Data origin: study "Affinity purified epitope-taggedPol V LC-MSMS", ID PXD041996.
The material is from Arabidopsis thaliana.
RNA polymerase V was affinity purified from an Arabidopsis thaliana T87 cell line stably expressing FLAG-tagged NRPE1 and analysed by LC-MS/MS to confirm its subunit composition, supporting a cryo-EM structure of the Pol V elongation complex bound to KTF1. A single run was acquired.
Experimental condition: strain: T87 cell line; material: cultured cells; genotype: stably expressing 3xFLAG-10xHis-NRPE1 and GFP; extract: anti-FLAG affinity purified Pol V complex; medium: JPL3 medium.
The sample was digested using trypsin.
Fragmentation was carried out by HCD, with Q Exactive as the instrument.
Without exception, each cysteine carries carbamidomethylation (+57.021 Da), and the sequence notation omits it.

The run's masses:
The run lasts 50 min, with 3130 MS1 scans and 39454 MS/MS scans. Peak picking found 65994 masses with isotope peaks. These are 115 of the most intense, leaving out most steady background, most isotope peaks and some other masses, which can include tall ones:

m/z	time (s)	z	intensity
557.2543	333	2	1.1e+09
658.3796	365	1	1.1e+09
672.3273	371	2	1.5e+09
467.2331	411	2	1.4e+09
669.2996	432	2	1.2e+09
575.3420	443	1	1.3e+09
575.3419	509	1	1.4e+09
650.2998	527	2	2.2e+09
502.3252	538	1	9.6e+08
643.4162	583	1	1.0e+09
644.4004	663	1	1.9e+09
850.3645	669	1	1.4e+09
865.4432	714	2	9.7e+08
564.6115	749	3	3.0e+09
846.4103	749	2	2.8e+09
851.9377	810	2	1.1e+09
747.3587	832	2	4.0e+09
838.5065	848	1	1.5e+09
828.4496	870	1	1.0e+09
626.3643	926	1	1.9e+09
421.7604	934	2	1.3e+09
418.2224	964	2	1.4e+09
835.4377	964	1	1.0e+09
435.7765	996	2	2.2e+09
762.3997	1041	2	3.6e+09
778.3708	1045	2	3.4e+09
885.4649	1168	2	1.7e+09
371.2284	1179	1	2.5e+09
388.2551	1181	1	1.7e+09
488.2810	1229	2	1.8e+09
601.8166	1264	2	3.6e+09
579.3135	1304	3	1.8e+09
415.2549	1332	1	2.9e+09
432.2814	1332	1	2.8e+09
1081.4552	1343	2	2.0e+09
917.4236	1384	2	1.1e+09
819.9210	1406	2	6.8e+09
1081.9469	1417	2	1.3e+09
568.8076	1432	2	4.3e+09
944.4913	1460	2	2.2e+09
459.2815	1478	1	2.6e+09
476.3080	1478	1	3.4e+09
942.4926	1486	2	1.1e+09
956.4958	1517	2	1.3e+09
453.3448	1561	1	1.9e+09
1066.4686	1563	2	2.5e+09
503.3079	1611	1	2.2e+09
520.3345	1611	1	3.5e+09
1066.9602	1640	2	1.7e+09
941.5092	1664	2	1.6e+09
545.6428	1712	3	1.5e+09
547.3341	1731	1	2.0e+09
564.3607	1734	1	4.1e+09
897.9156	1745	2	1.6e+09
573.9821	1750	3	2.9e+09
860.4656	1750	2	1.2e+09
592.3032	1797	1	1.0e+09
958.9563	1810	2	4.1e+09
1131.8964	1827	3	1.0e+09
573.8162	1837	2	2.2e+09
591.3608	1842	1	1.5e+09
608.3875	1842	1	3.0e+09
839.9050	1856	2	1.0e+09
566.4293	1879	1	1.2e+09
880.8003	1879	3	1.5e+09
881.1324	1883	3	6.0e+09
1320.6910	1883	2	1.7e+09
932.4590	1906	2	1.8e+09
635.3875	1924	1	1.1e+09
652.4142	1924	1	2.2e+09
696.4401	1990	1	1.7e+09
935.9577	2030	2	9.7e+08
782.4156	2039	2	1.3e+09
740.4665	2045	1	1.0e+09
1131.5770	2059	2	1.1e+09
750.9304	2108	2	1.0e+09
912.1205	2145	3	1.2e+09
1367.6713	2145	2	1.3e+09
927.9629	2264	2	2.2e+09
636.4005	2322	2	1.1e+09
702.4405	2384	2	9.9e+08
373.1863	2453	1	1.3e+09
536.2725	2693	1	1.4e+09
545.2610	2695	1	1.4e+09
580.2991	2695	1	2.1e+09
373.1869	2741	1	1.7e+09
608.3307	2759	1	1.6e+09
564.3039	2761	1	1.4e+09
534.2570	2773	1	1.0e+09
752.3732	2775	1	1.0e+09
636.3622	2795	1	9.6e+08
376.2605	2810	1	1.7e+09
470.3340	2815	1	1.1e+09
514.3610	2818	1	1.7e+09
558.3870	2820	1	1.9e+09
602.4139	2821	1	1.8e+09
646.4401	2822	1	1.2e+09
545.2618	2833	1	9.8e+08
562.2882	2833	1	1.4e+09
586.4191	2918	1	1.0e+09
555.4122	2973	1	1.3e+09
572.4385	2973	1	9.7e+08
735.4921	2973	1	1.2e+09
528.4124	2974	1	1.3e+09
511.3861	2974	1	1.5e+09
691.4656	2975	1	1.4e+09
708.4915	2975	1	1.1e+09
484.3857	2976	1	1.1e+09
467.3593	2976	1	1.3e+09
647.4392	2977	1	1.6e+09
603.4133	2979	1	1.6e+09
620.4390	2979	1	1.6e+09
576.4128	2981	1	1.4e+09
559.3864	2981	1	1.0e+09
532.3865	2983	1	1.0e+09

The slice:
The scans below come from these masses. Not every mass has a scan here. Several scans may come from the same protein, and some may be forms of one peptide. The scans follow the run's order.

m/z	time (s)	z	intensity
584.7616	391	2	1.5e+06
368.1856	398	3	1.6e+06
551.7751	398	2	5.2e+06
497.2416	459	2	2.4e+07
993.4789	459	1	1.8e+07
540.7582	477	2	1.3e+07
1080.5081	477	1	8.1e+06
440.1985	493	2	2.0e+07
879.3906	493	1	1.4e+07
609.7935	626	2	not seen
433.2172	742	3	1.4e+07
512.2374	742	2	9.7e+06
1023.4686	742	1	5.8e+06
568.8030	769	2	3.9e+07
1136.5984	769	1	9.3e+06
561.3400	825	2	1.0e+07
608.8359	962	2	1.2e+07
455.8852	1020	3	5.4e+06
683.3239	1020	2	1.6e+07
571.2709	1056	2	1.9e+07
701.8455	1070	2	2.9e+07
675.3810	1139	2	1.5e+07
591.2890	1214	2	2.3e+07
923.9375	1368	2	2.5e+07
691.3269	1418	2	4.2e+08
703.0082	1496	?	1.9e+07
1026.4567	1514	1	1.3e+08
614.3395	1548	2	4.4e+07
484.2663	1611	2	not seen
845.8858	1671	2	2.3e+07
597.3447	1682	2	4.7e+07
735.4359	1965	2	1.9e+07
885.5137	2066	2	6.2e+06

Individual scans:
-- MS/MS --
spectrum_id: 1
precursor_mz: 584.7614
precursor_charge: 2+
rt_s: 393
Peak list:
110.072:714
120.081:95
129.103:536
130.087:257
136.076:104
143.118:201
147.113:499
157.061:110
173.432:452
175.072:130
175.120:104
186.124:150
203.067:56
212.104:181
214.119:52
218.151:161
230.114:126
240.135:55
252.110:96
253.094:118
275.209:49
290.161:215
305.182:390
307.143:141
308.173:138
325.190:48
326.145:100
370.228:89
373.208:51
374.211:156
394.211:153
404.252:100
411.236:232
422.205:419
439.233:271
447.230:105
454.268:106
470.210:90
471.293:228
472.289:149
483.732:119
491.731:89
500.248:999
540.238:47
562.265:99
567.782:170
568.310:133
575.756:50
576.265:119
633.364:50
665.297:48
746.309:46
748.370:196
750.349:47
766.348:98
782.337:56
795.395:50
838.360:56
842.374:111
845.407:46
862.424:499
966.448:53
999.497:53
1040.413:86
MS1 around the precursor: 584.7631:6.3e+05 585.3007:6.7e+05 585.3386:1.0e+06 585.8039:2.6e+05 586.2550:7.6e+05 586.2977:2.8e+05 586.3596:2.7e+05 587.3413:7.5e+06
Leading candidate: no confident match

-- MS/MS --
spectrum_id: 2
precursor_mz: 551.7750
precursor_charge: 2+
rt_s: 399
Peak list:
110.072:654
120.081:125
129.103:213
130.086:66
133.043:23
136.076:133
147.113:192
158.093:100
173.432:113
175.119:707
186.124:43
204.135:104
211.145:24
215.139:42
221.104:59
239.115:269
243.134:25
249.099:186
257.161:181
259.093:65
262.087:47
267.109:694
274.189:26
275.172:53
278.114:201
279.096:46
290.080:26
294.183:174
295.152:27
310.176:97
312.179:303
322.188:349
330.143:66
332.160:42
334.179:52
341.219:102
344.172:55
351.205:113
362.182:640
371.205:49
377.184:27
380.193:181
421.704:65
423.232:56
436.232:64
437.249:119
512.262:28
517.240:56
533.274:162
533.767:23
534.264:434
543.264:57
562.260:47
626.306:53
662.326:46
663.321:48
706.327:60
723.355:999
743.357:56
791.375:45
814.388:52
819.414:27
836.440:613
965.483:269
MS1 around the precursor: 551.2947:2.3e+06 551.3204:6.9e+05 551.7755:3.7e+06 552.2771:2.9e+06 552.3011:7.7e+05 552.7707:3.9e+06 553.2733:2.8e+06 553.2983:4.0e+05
Leading candidate: HELPNAEHR
Conf.: 99%
From: hypothetical protein (AT9943_LOCUS20202, A0A7G2FEA9)
What each peak is: Imm-H at 110.072, y(1)-NH3 at 158.093, y(1) at 175.119, internal LP at 211.145, internal EL-CO at 215.139, a(2) at 239.115, internal EL at 243.134, b(2)-H2O at 249.099, b(2) at 267.109, y(2)-NH3 at 295.152, y(2) at 312.179, y(6)++ at 362.182, b(3) at 380.193, y(4) at 512.262, precursor-NH3++ at 543.264, y(5) at 626.306, b(6) at 662.326, y(6)-NH3 at 706.327, y(6) at 723.355, b(7) at 791.375, y(7)-NH3 at 819.414, y(7) at 836.440, y(8) at 965.483

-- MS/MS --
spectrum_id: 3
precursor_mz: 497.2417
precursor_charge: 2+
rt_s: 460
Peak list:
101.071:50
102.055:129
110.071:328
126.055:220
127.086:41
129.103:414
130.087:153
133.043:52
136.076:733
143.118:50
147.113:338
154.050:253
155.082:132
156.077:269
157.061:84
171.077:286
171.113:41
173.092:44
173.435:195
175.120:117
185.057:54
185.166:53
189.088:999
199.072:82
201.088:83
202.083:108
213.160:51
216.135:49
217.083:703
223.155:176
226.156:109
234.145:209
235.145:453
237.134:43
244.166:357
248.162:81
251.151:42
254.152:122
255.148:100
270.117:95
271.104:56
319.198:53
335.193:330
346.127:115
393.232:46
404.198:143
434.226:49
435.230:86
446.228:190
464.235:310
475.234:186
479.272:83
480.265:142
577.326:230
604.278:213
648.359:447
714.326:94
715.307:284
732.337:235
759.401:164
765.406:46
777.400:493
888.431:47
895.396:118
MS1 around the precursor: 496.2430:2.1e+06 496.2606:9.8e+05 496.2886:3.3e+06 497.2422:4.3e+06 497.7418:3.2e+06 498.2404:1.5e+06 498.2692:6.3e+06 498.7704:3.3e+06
Leading candidate: SEEAIETSK
Conf.: 99%
From: Cysteine synthase, chloroplastic/chromoplastic (OASB, P47999)
What each peak is: Imm-E at 102.055, y(1)-H2O at 129.103, y(1)-NH3 at 130.087, y(1) at 147.113, internal EA-CO at 173.092, a(2) at 189.088, b(2)-H2O at 199.072, internal EA at 201.088, y(2)-H2O at 216.135, b(2) at 217.083, y(2) at 234.145, y(3) at 335.193, b(3) at 346.127, y(4)-H2O at 446.228, y(4) at 464.235, y(6) at 648.359, y(7) at 777.400, y(8)-H2O at 888.431

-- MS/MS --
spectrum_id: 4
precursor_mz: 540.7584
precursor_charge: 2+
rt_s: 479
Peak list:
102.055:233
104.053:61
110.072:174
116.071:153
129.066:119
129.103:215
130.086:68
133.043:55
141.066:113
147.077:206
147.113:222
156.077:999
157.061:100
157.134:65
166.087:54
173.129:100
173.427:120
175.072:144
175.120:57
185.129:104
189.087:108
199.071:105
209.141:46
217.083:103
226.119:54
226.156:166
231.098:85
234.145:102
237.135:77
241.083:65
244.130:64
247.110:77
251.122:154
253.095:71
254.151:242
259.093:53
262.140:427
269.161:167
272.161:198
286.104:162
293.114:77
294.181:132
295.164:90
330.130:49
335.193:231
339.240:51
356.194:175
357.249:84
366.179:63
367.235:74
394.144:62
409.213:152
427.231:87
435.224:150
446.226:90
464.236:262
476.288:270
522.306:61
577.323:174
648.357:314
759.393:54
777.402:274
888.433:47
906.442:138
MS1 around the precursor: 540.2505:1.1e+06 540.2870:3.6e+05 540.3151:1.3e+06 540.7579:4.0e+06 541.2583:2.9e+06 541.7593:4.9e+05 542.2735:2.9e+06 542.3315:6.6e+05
Compared with scan 3, this peptide measures about 87.03 Da heavier. Recurring here: that scan's y(1), y(2), y(3), y(4), y(6) and y(7).
Leading candidate: SSEEAIETSK
Conf.: 99%
From: Cysteine synthase, chloroplastic/chromoplastic (OASB, P47999)
What each peak is: Imm-E at 102.055, y(1)-H2O at 129.103, y(1)-NH3 at 130.086, a(2) at 147.077, y(1) at 147.113, b(2)-H2O at 157.061, b(2) at 175.072, y(2) at 234.145, b(3)-H2O at 286.104, internal EEA at 330.130, y(3) at 335.193, y(4)-H2O at 446.226, y(4) at 464.236, y(5) at 577.323, y(6) at 648.357, y(7)-H2O at 759.393, y(7) at 777.402, y(8)-H2O at 888.433, y(8) at 906.442

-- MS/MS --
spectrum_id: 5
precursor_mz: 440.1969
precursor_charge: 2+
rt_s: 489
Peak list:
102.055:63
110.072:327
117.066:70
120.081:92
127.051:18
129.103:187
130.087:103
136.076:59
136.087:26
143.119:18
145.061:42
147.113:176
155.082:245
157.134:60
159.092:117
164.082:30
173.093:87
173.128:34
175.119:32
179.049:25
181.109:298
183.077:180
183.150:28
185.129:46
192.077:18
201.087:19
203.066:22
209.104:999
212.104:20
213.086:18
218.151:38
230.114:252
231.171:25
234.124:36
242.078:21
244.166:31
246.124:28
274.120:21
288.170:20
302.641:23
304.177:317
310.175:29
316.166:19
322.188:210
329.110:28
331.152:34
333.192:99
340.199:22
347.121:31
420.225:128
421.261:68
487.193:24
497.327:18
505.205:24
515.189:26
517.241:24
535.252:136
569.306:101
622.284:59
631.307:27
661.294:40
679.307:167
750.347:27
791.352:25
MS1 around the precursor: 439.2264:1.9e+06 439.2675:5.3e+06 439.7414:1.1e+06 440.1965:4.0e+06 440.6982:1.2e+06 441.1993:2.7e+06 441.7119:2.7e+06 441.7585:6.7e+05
Leading candidate: EAGSDSWK
Conf.: 99%
From: Aldehyde dehydrogenase family 7 member B4 (ALDH7B4, Q9SYG7)
What each peak is: a(1) at 102.055, y(1)-H2O at 129.103, y(1)-NH3 at 130.087, y(1) at 147.113, Imm-W at 159.092, a(2) at 173.093, b(2)-H2O at 183.077, b(2) at 201.087, a(3) at 230.114, y(5)-H2O++ at 302.641, y(2)-NH3 at 316.166, y(6)-H2O++ at 331.152, y(2) at 333.192, internal GSDS at 347.121, y(3) at 420.225, y(4)-H2O at 517.241, y(4) at 535.252, y(5) at 622.284, y(6)-H2O at 661.294, y(6) at 679.307, y(7) at 750.347

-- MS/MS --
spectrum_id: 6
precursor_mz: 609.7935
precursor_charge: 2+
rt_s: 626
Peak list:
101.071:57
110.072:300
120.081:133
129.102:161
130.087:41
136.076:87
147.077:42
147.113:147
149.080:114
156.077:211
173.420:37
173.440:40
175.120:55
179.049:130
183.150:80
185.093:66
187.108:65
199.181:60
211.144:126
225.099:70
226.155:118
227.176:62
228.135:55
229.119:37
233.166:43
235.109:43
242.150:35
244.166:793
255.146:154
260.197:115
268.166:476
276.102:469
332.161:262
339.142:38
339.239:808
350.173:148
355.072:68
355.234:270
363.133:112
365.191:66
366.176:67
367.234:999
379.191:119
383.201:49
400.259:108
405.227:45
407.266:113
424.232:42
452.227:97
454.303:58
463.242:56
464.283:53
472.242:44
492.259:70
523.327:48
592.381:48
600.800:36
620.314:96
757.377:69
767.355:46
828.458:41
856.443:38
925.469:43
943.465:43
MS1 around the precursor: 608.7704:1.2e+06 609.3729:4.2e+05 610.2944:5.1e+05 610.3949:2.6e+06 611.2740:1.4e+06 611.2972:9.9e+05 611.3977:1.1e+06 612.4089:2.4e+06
Leading candidate: HSNIPAHVSPC
Conf.: 90%
From: Small ribosomal subunit protein uS17z (RPS11A, P16181) (or a close relative)
What each peak is: Imm-H at 110.072, y(1) at 179.049, b(2) at 225.099, y(2) at 276.102, b(3) at 339.142, y(3) at 363.133, b(7)++ at 379.191, internal PAHV at 405.227, a(4) at 424.232, b(4) at 452.227, b(9)-H2O++ at 463.242, b(9)++ at 472.242, internal PAHVS at 492.259, b(6) at 620.314, b(7) at 757.377, y(7) at 767.355, b(8) at 856.443, b(9)-H2O at 925.469, b(9) at 943.465

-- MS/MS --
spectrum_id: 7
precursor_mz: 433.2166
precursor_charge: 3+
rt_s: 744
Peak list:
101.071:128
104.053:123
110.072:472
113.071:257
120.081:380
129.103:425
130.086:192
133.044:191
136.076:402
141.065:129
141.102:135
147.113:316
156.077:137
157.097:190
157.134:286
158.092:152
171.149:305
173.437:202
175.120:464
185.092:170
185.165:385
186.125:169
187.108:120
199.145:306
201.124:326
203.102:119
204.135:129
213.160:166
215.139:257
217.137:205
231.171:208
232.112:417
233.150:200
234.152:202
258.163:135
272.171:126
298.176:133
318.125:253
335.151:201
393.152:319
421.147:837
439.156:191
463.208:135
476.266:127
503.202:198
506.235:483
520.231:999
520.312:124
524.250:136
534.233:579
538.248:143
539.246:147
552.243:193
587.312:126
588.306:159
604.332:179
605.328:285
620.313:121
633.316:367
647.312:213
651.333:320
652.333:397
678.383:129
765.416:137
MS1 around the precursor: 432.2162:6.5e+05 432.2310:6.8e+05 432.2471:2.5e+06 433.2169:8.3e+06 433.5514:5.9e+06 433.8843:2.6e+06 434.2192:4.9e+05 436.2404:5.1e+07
Leading candidate: EGDHIIIGQCR
Conf.: 50%
Competing matches: EGDHLIIGQCR (50%)
I/L variants: identical fragment masses.
From: Small ribosomal subunit protein uS17z (RPS11A, P16181)
What each peak is (best match): Imm-Q at 101.071, Imm-H at 110.072, Imm-C(cam) at 133.044, y(1)-NH3 at 158.092, y(1) at 175.120, y(3)++ at 232.112, y(2)-NH3 at 318.125, y(2) at 335.151, b(4)-H2O at 421.147, b(4) at 439.156, y(3) at 463.208, y(4)-NH3 at 503.202, y(4) at 520.231, a(5) at 524.250, b(5)-H2O at 534.233, b(5) at 552.243, y(5) at 633.316, b(6)-H2O at 647.312

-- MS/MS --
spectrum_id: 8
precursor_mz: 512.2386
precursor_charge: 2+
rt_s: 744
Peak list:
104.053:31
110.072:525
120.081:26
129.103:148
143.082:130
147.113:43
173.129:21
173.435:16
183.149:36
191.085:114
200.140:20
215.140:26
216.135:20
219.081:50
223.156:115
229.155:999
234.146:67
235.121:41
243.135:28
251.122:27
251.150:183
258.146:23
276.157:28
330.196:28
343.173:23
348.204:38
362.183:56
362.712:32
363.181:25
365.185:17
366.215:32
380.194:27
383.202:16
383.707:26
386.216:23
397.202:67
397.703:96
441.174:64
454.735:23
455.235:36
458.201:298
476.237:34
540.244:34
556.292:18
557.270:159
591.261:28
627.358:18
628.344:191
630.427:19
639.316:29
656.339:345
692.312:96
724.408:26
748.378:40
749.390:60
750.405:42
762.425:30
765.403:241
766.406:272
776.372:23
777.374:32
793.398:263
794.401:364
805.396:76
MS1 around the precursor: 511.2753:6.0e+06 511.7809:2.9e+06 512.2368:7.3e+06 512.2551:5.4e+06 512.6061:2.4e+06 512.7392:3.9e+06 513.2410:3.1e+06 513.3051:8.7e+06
Leading candidate: SMITDAEEK
Conf.: 90%
From: Cysteine synthase, chloroplastic/chromoplastic (OASB, P47999)
What each peak is: Imm-M at 104.053, y(1)-H2O at 129.103, y(1) at 147.113, a(2) at 191.085, b(2) at 219.081, y(2)-H2O at 258.146, y(2) at 276.157, y(4) at 476.237, y(5) at 591.261, y(6) at 692.312, y(7) at 805.396

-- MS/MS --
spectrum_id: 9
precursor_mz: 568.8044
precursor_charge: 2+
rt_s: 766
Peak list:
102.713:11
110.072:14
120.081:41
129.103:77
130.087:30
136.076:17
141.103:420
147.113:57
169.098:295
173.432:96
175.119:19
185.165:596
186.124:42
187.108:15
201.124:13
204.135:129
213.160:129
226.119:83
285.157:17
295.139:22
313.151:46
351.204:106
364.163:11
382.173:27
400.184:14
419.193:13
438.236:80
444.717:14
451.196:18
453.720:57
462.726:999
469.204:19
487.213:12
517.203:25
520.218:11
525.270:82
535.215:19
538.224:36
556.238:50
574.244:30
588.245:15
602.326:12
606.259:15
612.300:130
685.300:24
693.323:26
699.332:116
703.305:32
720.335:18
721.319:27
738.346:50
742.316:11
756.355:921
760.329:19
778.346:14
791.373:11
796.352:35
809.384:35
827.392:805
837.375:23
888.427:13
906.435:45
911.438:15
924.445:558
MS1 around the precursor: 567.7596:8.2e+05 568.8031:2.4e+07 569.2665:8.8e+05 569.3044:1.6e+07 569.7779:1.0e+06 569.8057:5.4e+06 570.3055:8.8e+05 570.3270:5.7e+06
Leading candidate: VIPAGSSSSFGK
Conf.: 99%
From: Small ribosomal subunit protein uS17z (RPS11A, P16181)
What each peak is: Imm-F at 120.081, y(1)-H2O at 129.103, y(1)-NH3 at 130.087, internal PA-CO at 141.103, y(1) at 147.113, internal PA at 169.098, a(2) at 185.165, y(2)-H2O at 186.124, y(2)-NH3 at 187.108, y(2) at 204.135, b(2) at 213.160, internal PAG at 226.119, internal PAGS at 313.151, y(3) at 351.204, internal PAGSS at 400.184, y(4) at 438.236, y(10)-H2O++ at 453.720, y(10)++ at 462.726, internal PAGSSS at 487.213, y(5) at 525.270, y(6) at 612.300, y(7) at 699.332, y(8)-H2O at 738.346, y(8) at 756.355, y(9)-H2O at 809.384, y(9) at 827.392, y(10)-H2O at 906.435, y(10) at 924.445

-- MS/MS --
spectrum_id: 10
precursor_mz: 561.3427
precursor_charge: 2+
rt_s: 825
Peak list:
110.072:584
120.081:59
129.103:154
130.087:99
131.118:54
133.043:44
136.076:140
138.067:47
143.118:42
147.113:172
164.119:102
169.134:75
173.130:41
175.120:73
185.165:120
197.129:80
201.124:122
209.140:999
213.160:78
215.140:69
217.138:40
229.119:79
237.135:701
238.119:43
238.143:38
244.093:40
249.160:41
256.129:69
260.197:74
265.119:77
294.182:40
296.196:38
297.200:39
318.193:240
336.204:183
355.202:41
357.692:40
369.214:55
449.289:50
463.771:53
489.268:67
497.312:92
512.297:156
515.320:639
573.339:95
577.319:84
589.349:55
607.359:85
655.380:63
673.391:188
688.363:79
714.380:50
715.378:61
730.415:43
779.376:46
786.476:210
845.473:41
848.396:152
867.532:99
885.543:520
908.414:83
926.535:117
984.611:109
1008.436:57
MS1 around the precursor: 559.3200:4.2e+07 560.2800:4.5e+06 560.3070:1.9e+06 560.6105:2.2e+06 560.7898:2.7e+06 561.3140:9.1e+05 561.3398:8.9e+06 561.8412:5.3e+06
Leading candidate: HVVIGTPGTLK
Conf.: 90%
From: DEAD-box ATP-dependent RNA helicase 38 (RH38, Q93ZG7)
What each peak is: Imm-H at 110.072, y(1)-H2O at 129.103, y(1)-NH3 at 130.087, y(1) at 147.113, internal VI-CO at 185.165, internal TL-H2O at 197.129, a(2) at 209.140, internal VI at 213.160, internal TL at 215.140, b(2) at 237.135, internal GTP-H2O at 238.119, y(5)-H2O++ at 249.160, internal GTP at 256.129, y(2) at 260.197, b(3)-H2O at 318.193, b(3) at 336.204, internal IGTP at 369.214, b(4) at 449.289, y(5)-H2O at 497.312, y(5) at 515.320, b(6)-H2O at 589.349, b(6) at 607.359, y(7)-H2O at 655.380, y(7) at 673.391, y(8) at 786.476, y(9)-H2O at 867.532, y(9) at 885.543, y(10) at 984.611

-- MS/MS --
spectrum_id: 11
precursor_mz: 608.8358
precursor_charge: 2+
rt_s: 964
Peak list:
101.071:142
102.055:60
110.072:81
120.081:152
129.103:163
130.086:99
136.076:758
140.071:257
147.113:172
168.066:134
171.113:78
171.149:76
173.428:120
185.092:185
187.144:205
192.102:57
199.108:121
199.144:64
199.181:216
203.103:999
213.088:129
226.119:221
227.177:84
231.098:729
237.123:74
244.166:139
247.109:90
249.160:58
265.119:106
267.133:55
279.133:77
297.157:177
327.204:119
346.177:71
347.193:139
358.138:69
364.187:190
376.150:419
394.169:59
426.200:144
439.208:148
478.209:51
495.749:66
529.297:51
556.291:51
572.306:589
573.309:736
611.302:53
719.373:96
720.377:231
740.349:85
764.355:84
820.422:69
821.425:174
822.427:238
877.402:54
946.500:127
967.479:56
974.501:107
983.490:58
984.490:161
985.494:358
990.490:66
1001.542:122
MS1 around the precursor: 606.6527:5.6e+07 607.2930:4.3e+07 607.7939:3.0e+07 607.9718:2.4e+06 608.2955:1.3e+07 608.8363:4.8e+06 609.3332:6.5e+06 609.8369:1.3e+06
Leading candidate: LLLHESVYDK
Conf.: 99%
From: Aldehyde dehydrogenase family 7 member B4 (ALDH7B4, Q9SYG7)
What each peak is: Imm-E at 102.055, Imm-H at 110.072, y(1)-H2O at 129.103, y(1)-NH3 at 130.086, Imm-Y at 136.076, y(1) at 147.113, a(2) at 199.181, b(2) at 227.177, b(6)++ at 347.193, y(7)++ at 439.208, y(8)++ at 495.749, y(5) at 611.302, y(6) at 740.349, y(7) at 877.402, y(8) at 990.490

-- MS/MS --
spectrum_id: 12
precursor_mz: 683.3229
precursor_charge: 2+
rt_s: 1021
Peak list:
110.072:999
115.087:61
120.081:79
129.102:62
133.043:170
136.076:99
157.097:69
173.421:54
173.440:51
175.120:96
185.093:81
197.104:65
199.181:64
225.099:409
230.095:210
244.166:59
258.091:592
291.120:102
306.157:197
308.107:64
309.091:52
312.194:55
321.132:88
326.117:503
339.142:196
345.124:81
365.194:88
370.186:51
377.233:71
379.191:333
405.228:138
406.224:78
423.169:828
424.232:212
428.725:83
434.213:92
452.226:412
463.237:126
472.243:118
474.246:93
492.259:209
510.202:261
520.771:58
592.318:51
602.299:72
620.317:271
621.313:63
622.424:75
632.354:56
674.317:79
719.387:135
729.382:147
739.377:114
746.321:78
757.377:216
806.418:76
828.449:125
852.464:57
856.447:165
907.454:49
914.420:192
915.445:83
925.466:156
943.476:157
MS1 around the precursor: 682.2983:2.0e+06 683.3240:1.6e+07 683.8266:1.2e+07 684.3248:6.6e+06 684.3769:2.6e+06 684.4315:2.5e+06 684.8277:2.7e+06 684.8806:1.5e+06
Against scan 6, the neutral mass is about 147.06 Da heavier. Recurring here: that scan's b(3), b(4), b(6), b(7), b(7)++, b(8), b(9) and b(9)++. Moved by the same mass: that scan's y(2) to 423.169 (y(3) here), y(3) to 510.202 (y(4) here), y(7) to 914.420 (y(8) here).
Leading candidate: HSNIPAHVSPCF
Conf.: 99%
From: Small ribosomal subunit protein uS17z (RPS11A, P16181) (or a close relative)
What each peak is: Imm-H at 110.072, Imm-F at 120.081, Imm-C(cam) at 133.043, internal SP-CO at 157.097, internal SP at 185.093, a(2) at 197.104, b(2) at 225.099, internal PC-CO at 230.095, internal PC at 258.091, internal PAH at 306.157, y(2)-H2O at 308.107, b(3)-H2O at 321.132, y(2) at 326.117, b(3) at 339.142, internal SPC at 345.124, b(7)-H2O++ at 370.186, b(7)++ at 379.191, internal PAHV at 405.228, y(3) at 423.169, a(4) at 424.232, b(8)++ at 428.725, b(4)-H2O at 434.213, b(4) at 452.226, b(9)-H2O++ at 463.237, b(9)++ at 472.243, internal PAHVS at 492.259, y(4) at 510.202, b(10)++ at 520.771, a(6) at 592.318, b(6)-H2O at 602.299, b(6) at 620.317, precursor-H2O++ at 674.317, a(7) at 729.382, y(6) at 746.321, b(7) at 757.377, a(8) at 828.449, b(8) at 856.447, y(8) at 914.420, b(9)-H2O at 925.466, b(9) at 943.476

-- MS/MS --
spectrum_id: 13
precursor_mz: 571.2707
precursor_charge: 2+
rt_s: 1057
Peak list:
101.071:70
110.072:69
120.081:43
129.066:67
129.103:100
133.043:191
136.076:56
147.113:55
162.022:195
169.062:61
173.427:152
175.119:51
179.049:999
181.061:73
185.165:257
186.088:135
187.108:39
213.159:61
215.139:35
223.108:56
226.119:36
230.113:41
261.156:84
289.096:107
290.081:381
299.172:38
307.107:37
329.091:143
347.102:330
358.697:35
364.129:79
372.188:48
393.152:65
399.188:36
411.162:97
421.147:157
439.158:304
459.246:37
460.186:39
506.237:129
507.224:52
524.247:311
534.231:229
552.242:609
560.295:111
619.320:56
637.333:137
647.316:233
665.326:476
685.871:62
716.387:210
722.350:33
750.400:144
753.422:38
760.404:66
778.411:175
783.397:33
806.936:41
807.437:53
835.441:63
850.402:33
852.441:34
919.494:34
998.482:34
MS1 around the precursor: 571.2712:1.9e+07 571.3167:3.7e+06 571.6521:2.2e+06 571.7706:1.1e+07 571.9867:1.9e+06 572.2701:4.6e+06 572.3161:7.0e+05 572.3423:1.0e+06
Leading candidate: EGDHIIIGQC
Conf.: 50%
Competing matches: EGDHLIIGQC (50%)
I/L variants: identical fragment masses.
From: Small ribosomal subunit protein uS17z (RPS11A, P16181)
What each peak is (best match): Imm-Q at 101.071, Imm-H at 110.072, Imm-C(cam) at 133.043, b(2)-H2O at 169.062, y(1) at 179.049, internal GQ at 186.088, y(2)-H2O at 289.096, y(2)-NH3 at 290.081, internal IGQ at 299.172, y(2) at 307.107, y(3)-NH3 at 347.102, y(3) at 364.129, a(4) at 411.162, b(4)-H2O at 421.147, b(4) at 439.158, y(4)-NH3 at 460.186, a(5) at 524.247, b(5)-H2O at 534.231, b(5) at 552.242, a(6) at 637.333, b(6)-H2O at 647.316, b(6) at 665.326, b(7)-H2O at 760.404, b(7) at 778.411

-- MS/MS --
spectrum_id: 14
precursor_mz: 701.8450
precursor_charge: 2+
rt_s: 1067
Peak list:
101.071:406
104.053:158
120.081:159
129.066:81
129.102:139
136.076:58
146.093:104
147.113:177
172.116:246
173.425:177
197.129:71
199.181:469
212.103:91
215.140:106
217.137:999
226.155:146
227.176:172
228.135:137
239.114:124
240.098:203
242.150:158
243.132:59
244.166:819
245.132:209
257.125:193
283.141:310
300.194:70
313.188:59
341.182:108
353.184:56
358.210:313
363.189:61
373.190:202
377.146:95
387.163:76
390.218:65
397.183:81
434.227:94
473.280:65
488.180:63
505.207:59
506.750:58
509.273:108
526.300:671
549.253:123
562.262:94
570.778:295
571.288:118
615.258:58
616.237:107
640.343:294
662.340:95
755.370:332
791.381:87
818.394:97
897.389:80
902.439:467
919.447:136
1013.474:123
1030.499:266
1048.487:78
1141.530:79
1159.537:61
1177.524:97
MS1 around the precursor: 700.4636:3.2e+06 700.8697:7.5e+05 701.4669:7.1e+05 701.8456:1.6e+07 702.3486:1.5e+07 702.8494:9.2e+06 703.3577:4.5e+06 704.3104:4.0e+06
Leading candidate: MLQQFDNPANPK
Conf.: 99%
From: Cysteine synthase, chloroplastic/chromoplastic (OASB, P47999) (or a close relative)
What each peak is: Imm-Q at 101.071, Imm-M at 104.053, Imm-F at 120.081, y(1)-H2O at 129.102, y(1) at 147.113, internal NP at 212.103, a(2) at 217.137, y(2)-H2O at 226.155, internal LQ at 242.150, y(2) at 244.166, b(2) at 245.132, internal QQ at 257.125, internal NPA at 283.141, y(3)-NH3 at 341.182, y(3) at 358.210, b(3) at 373.190, internal FDN at 377.146, internal NPAN at 397.183, internal QFDN at 505.207, y(9)-H2O++ at 506.750, y(5)-NH3 at 509.273, y(5) at 526.300, y(10)-H2O++ at 570.778, y(6) at 640.343, y(7) at 755.370, y(8) at 902.439, y(9)-NH3 at 1013.474, y(9) at 1030.499

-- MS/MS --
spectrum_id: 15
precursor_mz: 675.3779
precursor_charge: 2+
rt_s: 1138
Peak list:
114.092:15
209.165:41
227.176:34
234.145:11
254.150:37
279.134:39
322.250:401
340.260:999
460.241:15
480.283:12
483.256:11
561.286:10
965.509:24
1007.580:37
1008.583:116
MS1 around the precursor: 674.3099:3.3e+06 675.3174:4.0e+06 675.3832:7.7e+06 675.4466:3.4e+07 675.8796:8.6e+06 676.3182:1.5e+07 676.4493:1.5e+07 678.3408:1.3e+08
Leading candidate: GTLLGPLHTPESK
Conf.: 90%
From: Aldehyde dehydrogenase family 7 member B4 (ALDH7B4, Q9SYG7)
What each peak is: y(2) at 234.145, b(3)-H2O at 254.150, y(4) at 460.241, y(9)++ at 483.256, y(5) at 561.286, y(9) at 965.509

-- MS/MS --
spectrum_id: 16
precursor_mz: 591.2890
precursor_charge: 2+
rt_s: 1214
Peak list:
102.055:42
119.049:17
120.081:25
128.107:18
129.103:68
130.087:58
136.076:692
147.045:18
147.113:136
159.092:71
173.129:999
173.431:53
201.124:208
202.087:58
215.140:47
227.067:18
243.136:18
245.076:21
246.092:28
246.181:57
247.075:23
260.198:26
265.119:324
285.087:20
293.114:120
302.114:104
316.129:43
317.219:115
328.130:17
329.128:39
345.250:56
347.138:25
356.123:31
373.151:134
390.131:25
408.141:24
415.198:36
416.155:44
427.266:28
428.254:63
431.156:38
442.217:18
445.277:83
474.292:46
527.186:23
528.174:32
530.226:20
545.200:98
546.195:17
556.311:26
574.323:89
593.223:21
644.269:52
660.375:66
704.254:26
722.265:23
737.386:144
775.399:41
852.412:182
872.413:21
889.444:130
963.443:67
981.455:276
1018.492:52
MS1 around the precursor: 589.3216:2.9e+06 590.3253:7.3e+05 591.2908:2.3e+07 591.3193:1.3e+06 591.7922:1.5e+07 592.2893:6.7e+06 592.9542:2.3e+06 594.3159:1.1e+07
Leading candidate: SLEDYEQGLK
Conf.: 99%
From: Aldehyde dehydrogenase family 7 member B4 (ALDH7B4, Q9SYG7)
What each peak is: Imm-E at 102.055, y(1)-H2O at 129.103, y(1)-NH3 at 130.087, Imm-Y at 136.076, y(1) at 147.113, a(2) at 173.129, b(2) at 201.124, internal LE-CO at 215.140, internal ED-H2O at 227.067, internal LE at 243.136, internal ED at 245.076, y(2) at 260.198, internal YE-CO at 265.119, internal YE at 293.114, y(3) at 317.219, internal EDY-H2O at 390.131, internal EDY at 408.141, y(4)-H2O at 427.266, y(4)-NH3 at 428.254, y(4) at 445.277, y(5)-H2O at 556.311, y(5) at 574.323, y(6) at 737.386, y(7) at 852.412, y(8)-H2O at 963.443, y(8) at 981.455

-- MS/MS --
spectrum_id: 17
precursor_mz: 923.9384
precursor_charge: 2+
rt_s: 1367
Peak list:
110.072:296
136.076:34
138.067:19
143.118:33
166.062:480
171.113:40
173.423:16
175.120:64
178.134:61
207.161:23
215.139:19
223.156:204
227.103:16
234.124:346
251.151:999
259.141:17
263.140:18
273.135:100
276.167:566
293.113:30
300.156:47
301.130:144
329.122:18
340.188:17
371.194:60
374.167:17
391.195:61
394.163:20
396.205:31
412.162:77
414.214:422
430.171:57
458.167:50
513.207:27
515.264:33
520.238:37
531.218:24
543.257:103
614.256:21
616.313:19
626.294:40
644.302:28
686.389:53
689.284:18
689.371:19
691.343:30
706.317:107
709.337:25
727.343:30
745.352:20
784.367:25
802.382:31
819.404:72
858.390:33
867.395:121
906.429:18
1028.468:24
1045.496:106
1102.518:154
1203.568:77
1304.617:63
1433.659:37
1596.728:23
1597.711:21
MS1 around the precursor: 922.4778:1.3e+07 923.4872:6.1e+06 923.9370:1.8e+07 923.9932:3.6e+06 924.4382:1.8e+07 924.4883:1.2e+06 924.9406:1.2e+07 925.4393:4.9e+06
Leading candidate: IHYETTGPEIWEDTR
Conf.: 99%
From: Cysteine synthase, chloroplastic/chromoplastic (OASB, P47999)
What each peak is: Imm-H at 110.072, Imm-Y at 136.076, y(1) at 175.120, a(2) at 223.156, internal PE at 227.103, b(2) at 251.151, y(2)-NH3 at 259.141, internal HY-CO at 273.135, y(2) at 276.167, internal YE at 293.113, internal HY at 301.130, internal PEI at 340.188, y(3)-NH3 at 374.167, y(3) at 391.195, internal YET at 394.163, b(3)-H2O at 396.205, internal HYE-H2O at 412.162, b(3) at 414.214, internal HYE at 430.171, a(4) at 515.264, y(4) at 520.238, internal HYET at 531.218, b(4) at 543.257, a(5) at 616.313, b(5)-H2O at 626.294, b(5) at 644.302, y(5)-NH3 at 689.284, y(5) at 706.317, b(6)-H2O at 727.343, b(6) at 745.352, b(7)-H2O at 784.367, b(7) at 802.382, y(6) at 819.404, y(14)-H2O++ at 858.390, y(14)++ at 867.395, b(9) at 1028.468, y(8) at 1045.496, y(9) at 1102.518, y(10) at 1203.568, y(11) at 1304.617, y(12) at 1433.659, y(13) at 1596.728

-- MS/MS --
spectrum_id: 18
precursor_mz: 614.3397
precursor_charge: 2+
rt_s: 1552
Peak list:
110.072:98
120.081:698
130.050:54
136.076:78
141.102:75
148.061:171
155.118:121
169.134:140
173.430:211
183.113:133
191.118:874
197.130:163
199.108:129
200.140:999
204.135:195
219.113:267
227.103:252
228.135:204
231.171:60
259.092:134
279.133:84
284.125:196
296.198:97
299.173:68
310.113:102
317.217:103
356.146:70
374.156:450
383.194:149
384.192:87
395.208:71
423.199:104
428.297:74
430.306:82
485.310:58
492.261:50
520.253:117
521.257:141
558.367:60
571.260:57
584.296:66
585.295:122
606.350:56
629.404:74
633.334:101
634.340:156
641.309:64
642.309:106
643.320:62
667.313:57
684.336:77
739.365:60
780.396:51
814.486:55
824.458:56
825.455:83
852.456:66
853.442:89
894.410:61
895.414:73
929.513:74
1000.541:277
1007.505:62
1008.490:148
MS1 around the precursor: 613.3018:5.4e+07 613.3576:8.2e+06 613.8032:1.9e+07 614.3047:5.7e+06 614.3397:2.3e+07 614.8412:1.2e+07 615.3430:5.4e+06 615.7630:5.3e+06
Leading candidate: NIADNAAQLIGK
Conf.: 99%
From: Cysteine synthase, chloroplastic/chromoplastic (OASB, P47999)
What each peak is: a(2) at 200.140, y(2) at 204.135, b(2) at 228.135, b(3) at 299.173, y(3) at 317.217, y(4) at 430.306, y(10)-NH3++ at 492.261, y(5) at 558.367, y(6) at 629.404, y(8) at 814.486, y(9) at 929.513, y(10) at 1000.541

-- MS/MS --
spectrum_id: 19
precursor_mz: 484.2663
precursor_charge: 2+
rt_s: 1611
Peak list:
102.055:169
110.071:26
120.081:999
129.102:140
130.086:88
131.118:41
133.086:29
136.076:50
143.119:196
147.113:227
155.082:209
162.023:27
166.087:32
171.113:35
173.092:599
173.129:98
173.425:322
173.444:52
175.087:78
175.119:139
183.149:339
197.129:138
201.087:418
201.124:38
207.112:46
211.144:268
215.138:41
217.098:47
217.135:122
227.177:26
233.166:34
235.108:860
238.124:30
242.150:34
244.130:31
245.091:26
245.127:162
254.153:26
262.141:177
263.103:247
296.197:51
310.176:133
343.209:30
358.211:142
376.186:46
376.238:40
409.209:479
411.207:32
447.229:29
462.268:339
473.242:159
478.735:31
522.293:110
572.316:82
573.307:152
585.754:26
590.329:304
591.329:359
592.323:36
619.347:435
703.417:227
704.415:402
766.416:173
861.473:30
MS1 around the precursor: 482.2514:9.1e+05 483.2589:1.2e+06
Leading candidate: no reliable match

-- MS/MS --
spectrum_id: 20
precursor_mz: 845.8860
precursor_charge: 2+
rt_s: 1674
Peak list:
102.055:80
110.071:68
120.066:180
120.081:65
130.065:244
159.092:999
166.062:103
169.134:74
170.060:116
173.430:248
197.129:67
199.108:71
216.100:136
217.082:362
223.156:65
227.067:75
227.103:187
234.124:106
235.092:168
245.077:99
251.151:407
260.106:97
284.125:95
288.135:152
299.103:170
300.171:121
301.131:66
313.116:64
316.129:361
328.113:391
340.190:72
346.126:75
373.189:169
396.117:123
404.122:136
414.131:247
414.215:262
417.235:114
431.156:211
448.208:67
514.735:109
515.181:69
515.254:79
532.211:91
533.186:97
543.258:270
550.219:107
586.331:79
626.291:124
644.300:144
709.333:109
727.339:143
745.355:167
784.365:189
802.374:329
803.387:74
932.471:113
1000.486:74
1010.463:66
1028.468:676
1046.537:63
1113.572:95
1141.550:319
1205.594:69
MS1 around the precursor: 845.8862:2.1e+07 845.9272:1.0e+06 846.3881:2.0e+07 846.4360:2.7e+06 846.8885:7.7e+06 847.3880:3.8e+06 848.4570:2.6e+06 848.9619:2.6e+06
Compared with scan 17, the neutral mass is about 156.10 Da lighter. Recurring here: scan 17's b(2), b(3), b(4), b(5), b(6), b(7) and b(9). Shifted by that mass: scan 17's y(2) to 120.066 (y(1) here), y(3) to 235.092 (y(2) here), y(5) to 550.219 (y(4) here).
Leading candidate: IHYETTGPEIWEDT
Conf.: 99%
From: Cysteine synthase, chloroplastic/chromoplastic (OASB, P47999)
What each peak is: y(1)-H2O at 102.055, Imm-H at 110.071, y(1) at 120.066, Imm-W at 159.092, internal PE-CO at 199.108, y(2)-H2O at 217.082, a(2) at 223.156, internal ED-H2O at 227.067, internal PE at 227.103, y(2) at 235.092, internal ED at 245.077, b(2) at 251.151, internal GPE at 284.125, internal WE-CO at 288.135, internal IW at 300.171, internal HY at 301.131, internal WE at 316.129, internal PEI at 340.190, y(3)-H2O at 346.126, b(3) at 414.215, internal WED at 431.156, b(9)++ at 514.735, y(4)-H2O at 532.211, b(4) at 543.258, y(4) at 550.219, b(5)-H2O at 626.291, b(5) at 644.300, b(6)-H2O at 727.339, b(6) at 745.355, b(7)-H2O at 784.365, b(7) at 802.374, b(9)-H2O at 1010.463, b(9) at 1028.468, b(10) at 1141.550

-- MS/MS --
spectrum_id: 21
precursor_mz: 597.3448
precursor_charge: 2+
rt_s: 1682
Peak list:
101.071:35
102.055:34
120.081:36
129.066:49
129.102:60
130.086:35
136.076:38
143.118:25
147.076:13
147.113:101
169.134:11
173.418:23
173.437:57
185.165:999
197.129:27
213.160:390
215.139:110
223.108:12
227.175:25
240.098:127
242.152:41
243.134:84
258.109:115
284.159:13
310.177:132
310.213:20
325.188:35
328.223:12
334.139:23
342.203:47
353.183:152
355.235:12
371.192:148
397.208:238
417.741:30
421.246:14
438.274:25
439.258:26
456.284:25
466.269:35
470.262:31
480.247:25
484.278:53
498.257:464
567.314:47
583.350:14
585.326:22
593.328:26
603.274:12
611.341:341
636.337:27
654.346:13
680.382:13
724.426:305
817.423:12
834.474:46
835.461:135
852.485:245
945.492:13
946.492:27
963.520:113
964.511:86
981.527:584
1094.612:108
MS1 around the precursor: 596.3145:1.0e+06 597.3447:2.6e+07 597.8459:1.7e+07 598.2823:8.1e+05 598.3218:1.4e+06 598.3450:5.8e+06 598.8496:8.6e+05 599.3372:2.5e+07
Leading candidate: VLEQLLTSYK
Conf.: 99%
From: Aldehyde dehydrogenase family 7 member B4 (ALDH7B4, Q9SYG7)
What each peak is: Imm-Q at 101.071, Imm-E at 102.055, y(1)-H2O at 129.102, y(1)-NH3 at 130.086, Imm-Y at 136.076, y(1) at 147.113, a(2) at 185.165, internal LT-H2O at 197.129, b(2) at 213.160, internal LT at 215.139, internal LL at 227.175, internal EQ-H2O at 240.098, internal QL at 242.152, internal LE at 243.134, internal EQ at 258.109, y(2) at 310.177, internal LLT-H2O at 310.213, internal LLT at 328.223, b(3) at 342.203, internal LEQ-H2O at 353.183, internal QLL at 355.235, internal LEQ at 371.192, y(3) at 397.208, y(7)-H2O++ at 417.741, internal QLLT at 456.284, b(4) at 470.262, y(4)-H2O at 480.247, internal LEQL at 484.278, y(4) at 498.257, b(5) at 583.350, y(5)-H2O at 593.328, y(5) at 611.341, y(6) at 724.426, y(7)-H2O at 834.474, y(7)-NH3 at 835.461, y(7) at 852.485, y(8)-H2O at 963.520, y(8) at 981.527, y(9) at 1094.612

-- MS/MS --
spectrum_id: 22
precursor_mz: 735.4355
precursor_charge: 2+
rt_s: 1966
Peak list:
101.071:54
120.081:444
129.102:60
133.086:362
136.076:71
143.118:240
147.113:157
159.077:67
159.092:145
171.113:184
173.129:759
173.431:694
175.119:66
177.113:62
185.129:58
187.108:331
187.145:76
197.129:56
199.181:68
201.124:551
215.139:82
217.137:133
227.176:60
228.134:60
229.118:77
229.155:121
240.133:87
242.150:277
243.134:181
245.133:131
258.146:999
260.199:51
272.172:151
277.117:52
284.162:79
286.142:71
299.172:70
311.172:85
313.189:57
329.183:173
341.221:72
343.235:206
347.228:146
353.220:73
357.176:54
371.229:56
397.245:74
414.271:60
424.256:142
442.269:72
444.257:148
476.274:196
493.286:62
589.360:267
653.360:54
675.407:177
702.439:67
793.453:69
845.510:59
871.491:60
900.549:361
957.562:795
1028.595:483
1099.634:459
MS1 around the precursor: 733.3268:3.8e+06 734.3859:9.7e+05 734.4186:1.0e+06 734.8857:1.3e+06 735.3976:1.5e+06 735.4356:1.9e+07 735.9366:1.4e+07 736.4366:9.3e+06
Leading candidate: SLGLAAGPTILETVK
Conf.: 99%
From: Monothiol glutaredoxin-S17 (GRXS17, Q9ZPH2)
What each peak is: y(1)-H2O at 129.102, internal LG-CO at 143.118, y(1) at 147.113, internal LG at 171.113, a(2) at 173.129, internal LA at 185.129, internal TI-CO at 187.145, internal TI-H2O at 197.129, internal IL-CO at 199.181, b(2) at 201.124, internal TI at 215.139, internal IL at 227.176, y(2)-NH3 at 229.155, b(3)-H2O at 240.133, internal GLA at 242.150, internal LE at 243.134, b(3) at 258.146, internal GLAA at 313.189, a(4) at 343.235, y(3) at 347.228, b(4)-H2O at 353.220, b(4) at 371.229, a(5) at 414.271, b(5)-H2O at 424.256, b(5) at 442.269, y(4) at 476.274, y(5) at 589.360, y(6) at 702.439, y(8) at 900.549, y(9) at 957.562, y(10) at 1028.595, y(11) at 1099.634

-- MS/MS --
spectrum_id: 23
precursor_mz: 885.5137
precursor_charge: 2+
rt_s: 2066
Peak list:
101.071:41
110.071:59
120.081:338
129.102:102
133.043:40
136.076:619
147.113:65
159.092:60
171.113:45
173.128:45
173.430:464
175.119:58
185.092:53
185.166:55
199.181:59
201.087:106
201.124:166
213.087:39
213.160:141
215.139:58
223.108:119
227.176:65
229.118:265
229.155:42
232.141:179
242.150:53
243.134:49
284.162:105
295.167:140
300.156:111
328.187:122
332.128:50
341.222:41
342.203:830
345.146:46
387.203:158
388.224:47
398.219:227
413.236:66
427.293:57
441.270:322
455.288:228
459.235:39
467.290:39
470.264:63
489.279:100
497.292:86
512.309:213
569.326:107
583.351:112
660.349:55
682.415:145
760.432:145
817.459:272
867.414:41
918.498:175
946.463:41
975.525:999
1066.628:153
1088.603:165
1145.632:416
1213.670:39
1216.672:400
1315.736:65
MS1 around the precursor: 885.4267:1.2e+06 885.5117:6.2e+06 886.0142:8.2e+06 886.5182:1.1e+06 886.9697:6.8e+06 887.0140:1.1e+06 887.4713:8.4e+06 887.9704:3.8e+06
Leading candidate: IDILVAGIGTGGTITGVGR
Conf.: 99%
From: Cysteine synthase, chloroplastic/chromoplastic (OASB, P47999)
What each peak is: internal VA at 171.113, y(1) at 175.119, internal LV-CO at 185.166, internal IL-CO at 199.181, a(2) at 201.124, internal LV at 213.160, internal TI at 215.139, internal IL at 227.176, b(2) at 229.118, y(2) at 232.141, internal AGI at 242.150, internal LVAG at 341.222, b(3) at 342.203, a(4) at 427.293, internal DILV at 441.270, b(4) at 455.288, y(5) at 489.279, b(7) at 682.415, y(8) at 760.432, y(9) at 817.459, y(10) at 918.498, y(11) at 975.525, y(12) at 1088.603, y(13) at 1145.632, y(14) at 1216.672, y(15) at 1315.736

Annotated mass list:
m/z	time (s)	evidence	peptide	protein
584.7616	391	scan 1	no label	-
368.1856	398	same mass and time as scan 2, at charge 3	HELPNAEHR	hypothetical protein (A0A7G2FEA9)
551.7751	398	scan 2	HELPNAEHR	hypothetical protein (A0A7G2FEA9)
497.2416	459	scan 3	SEEAIETSK	OASB
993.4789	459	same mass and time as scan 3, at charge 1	SEEAIETSK	OASB
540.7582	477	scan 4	SSEEAIETSK	OASB
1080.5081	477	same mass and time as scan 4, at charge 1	SSEEAIETSK	OASB
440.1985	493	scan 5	EAGSDSWK	ALDH7B4
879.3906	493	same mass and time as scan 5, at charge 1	EAGSDSWK	ALDH7B4
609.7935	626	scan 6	HSNIPAHVSPC	RPS11A (or a close relative)
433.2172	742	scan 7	EGDHIIIGQCR (I or L uncertain)	RPS11A
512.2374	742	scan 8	SMITDAEEK	OASB
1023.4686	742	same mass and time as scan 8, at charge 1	SMITDAEEK	OASB
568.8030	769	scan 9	VIPAGSSSSFGK	RPS11A
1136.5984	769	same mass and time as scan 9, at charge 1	VIPAGSSSSFGK	RPS11A
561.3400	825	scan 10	HVVIGTPGTLK	RH38
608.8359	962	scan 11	LLLHESVYDK	ALDH7B4
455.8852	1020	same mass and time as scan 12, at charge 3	HSNIPAHVSPCF	RPS11A (or a close relative)
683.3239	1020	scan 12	HSNIPAHVSPCF	RPS11A (or a close relative)
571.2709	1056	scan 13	EGDHIIIGQC (I or L uncertain)	RPS11A
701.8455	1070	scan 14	MLQQFDNPANPK	OASB (or a close relative)
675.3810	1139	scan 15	GTLLGPLHTPESK	ALDH7B4
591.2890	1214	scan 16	SLEDYEQGLK	ALDH7B4
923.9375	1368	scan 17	IHYETTGPEIWEDTR	OASB
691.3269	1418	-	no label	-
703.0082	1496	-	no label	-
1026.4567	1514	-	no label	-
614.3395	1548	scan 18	NIADNAAQLIGK	OASB
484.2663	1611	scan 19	no label	-
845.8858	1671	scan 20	IHYETTGPEIWEDT	OASB
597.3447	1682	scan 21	VLEQLLTSYK	ALDH7B4
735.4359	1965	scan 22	SLGLAAGPTILETVK	GRXS17
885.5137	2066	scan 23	IDILVAGIGTGGTITGVGR	OASB

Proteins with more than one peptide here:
- Scans 3, 4, 8, 14, 17, 18, 20 and 23: 8 peptides of Cysteine synthase, chloroplastic/chromoplastic (OASB, P47999). These scans cover residues 74-85, 122-130, 214-240, 243-261 and 317-326 of its 392 residues. 1 of the peptides could also come from a close relative.
- Scans 5, 11, 15, 16 and 21: 5 peptides of Aldehyde dehydrogenase family 7 member B4 (ALDH7B4, Q9SYG7). These scans cover residues 54-63, 306-325, 336-348 and 476-483 of its 508 residues.
- Scans 6, 7, 9, 12 and 13: 5 peptides of Small ribosomal subunit protein uS17z (RPS11A, P16181). These scans cover residues 105-116, 120-130 and 143-154 of its 160 residues. 2 of the peptides could also come from a close relative.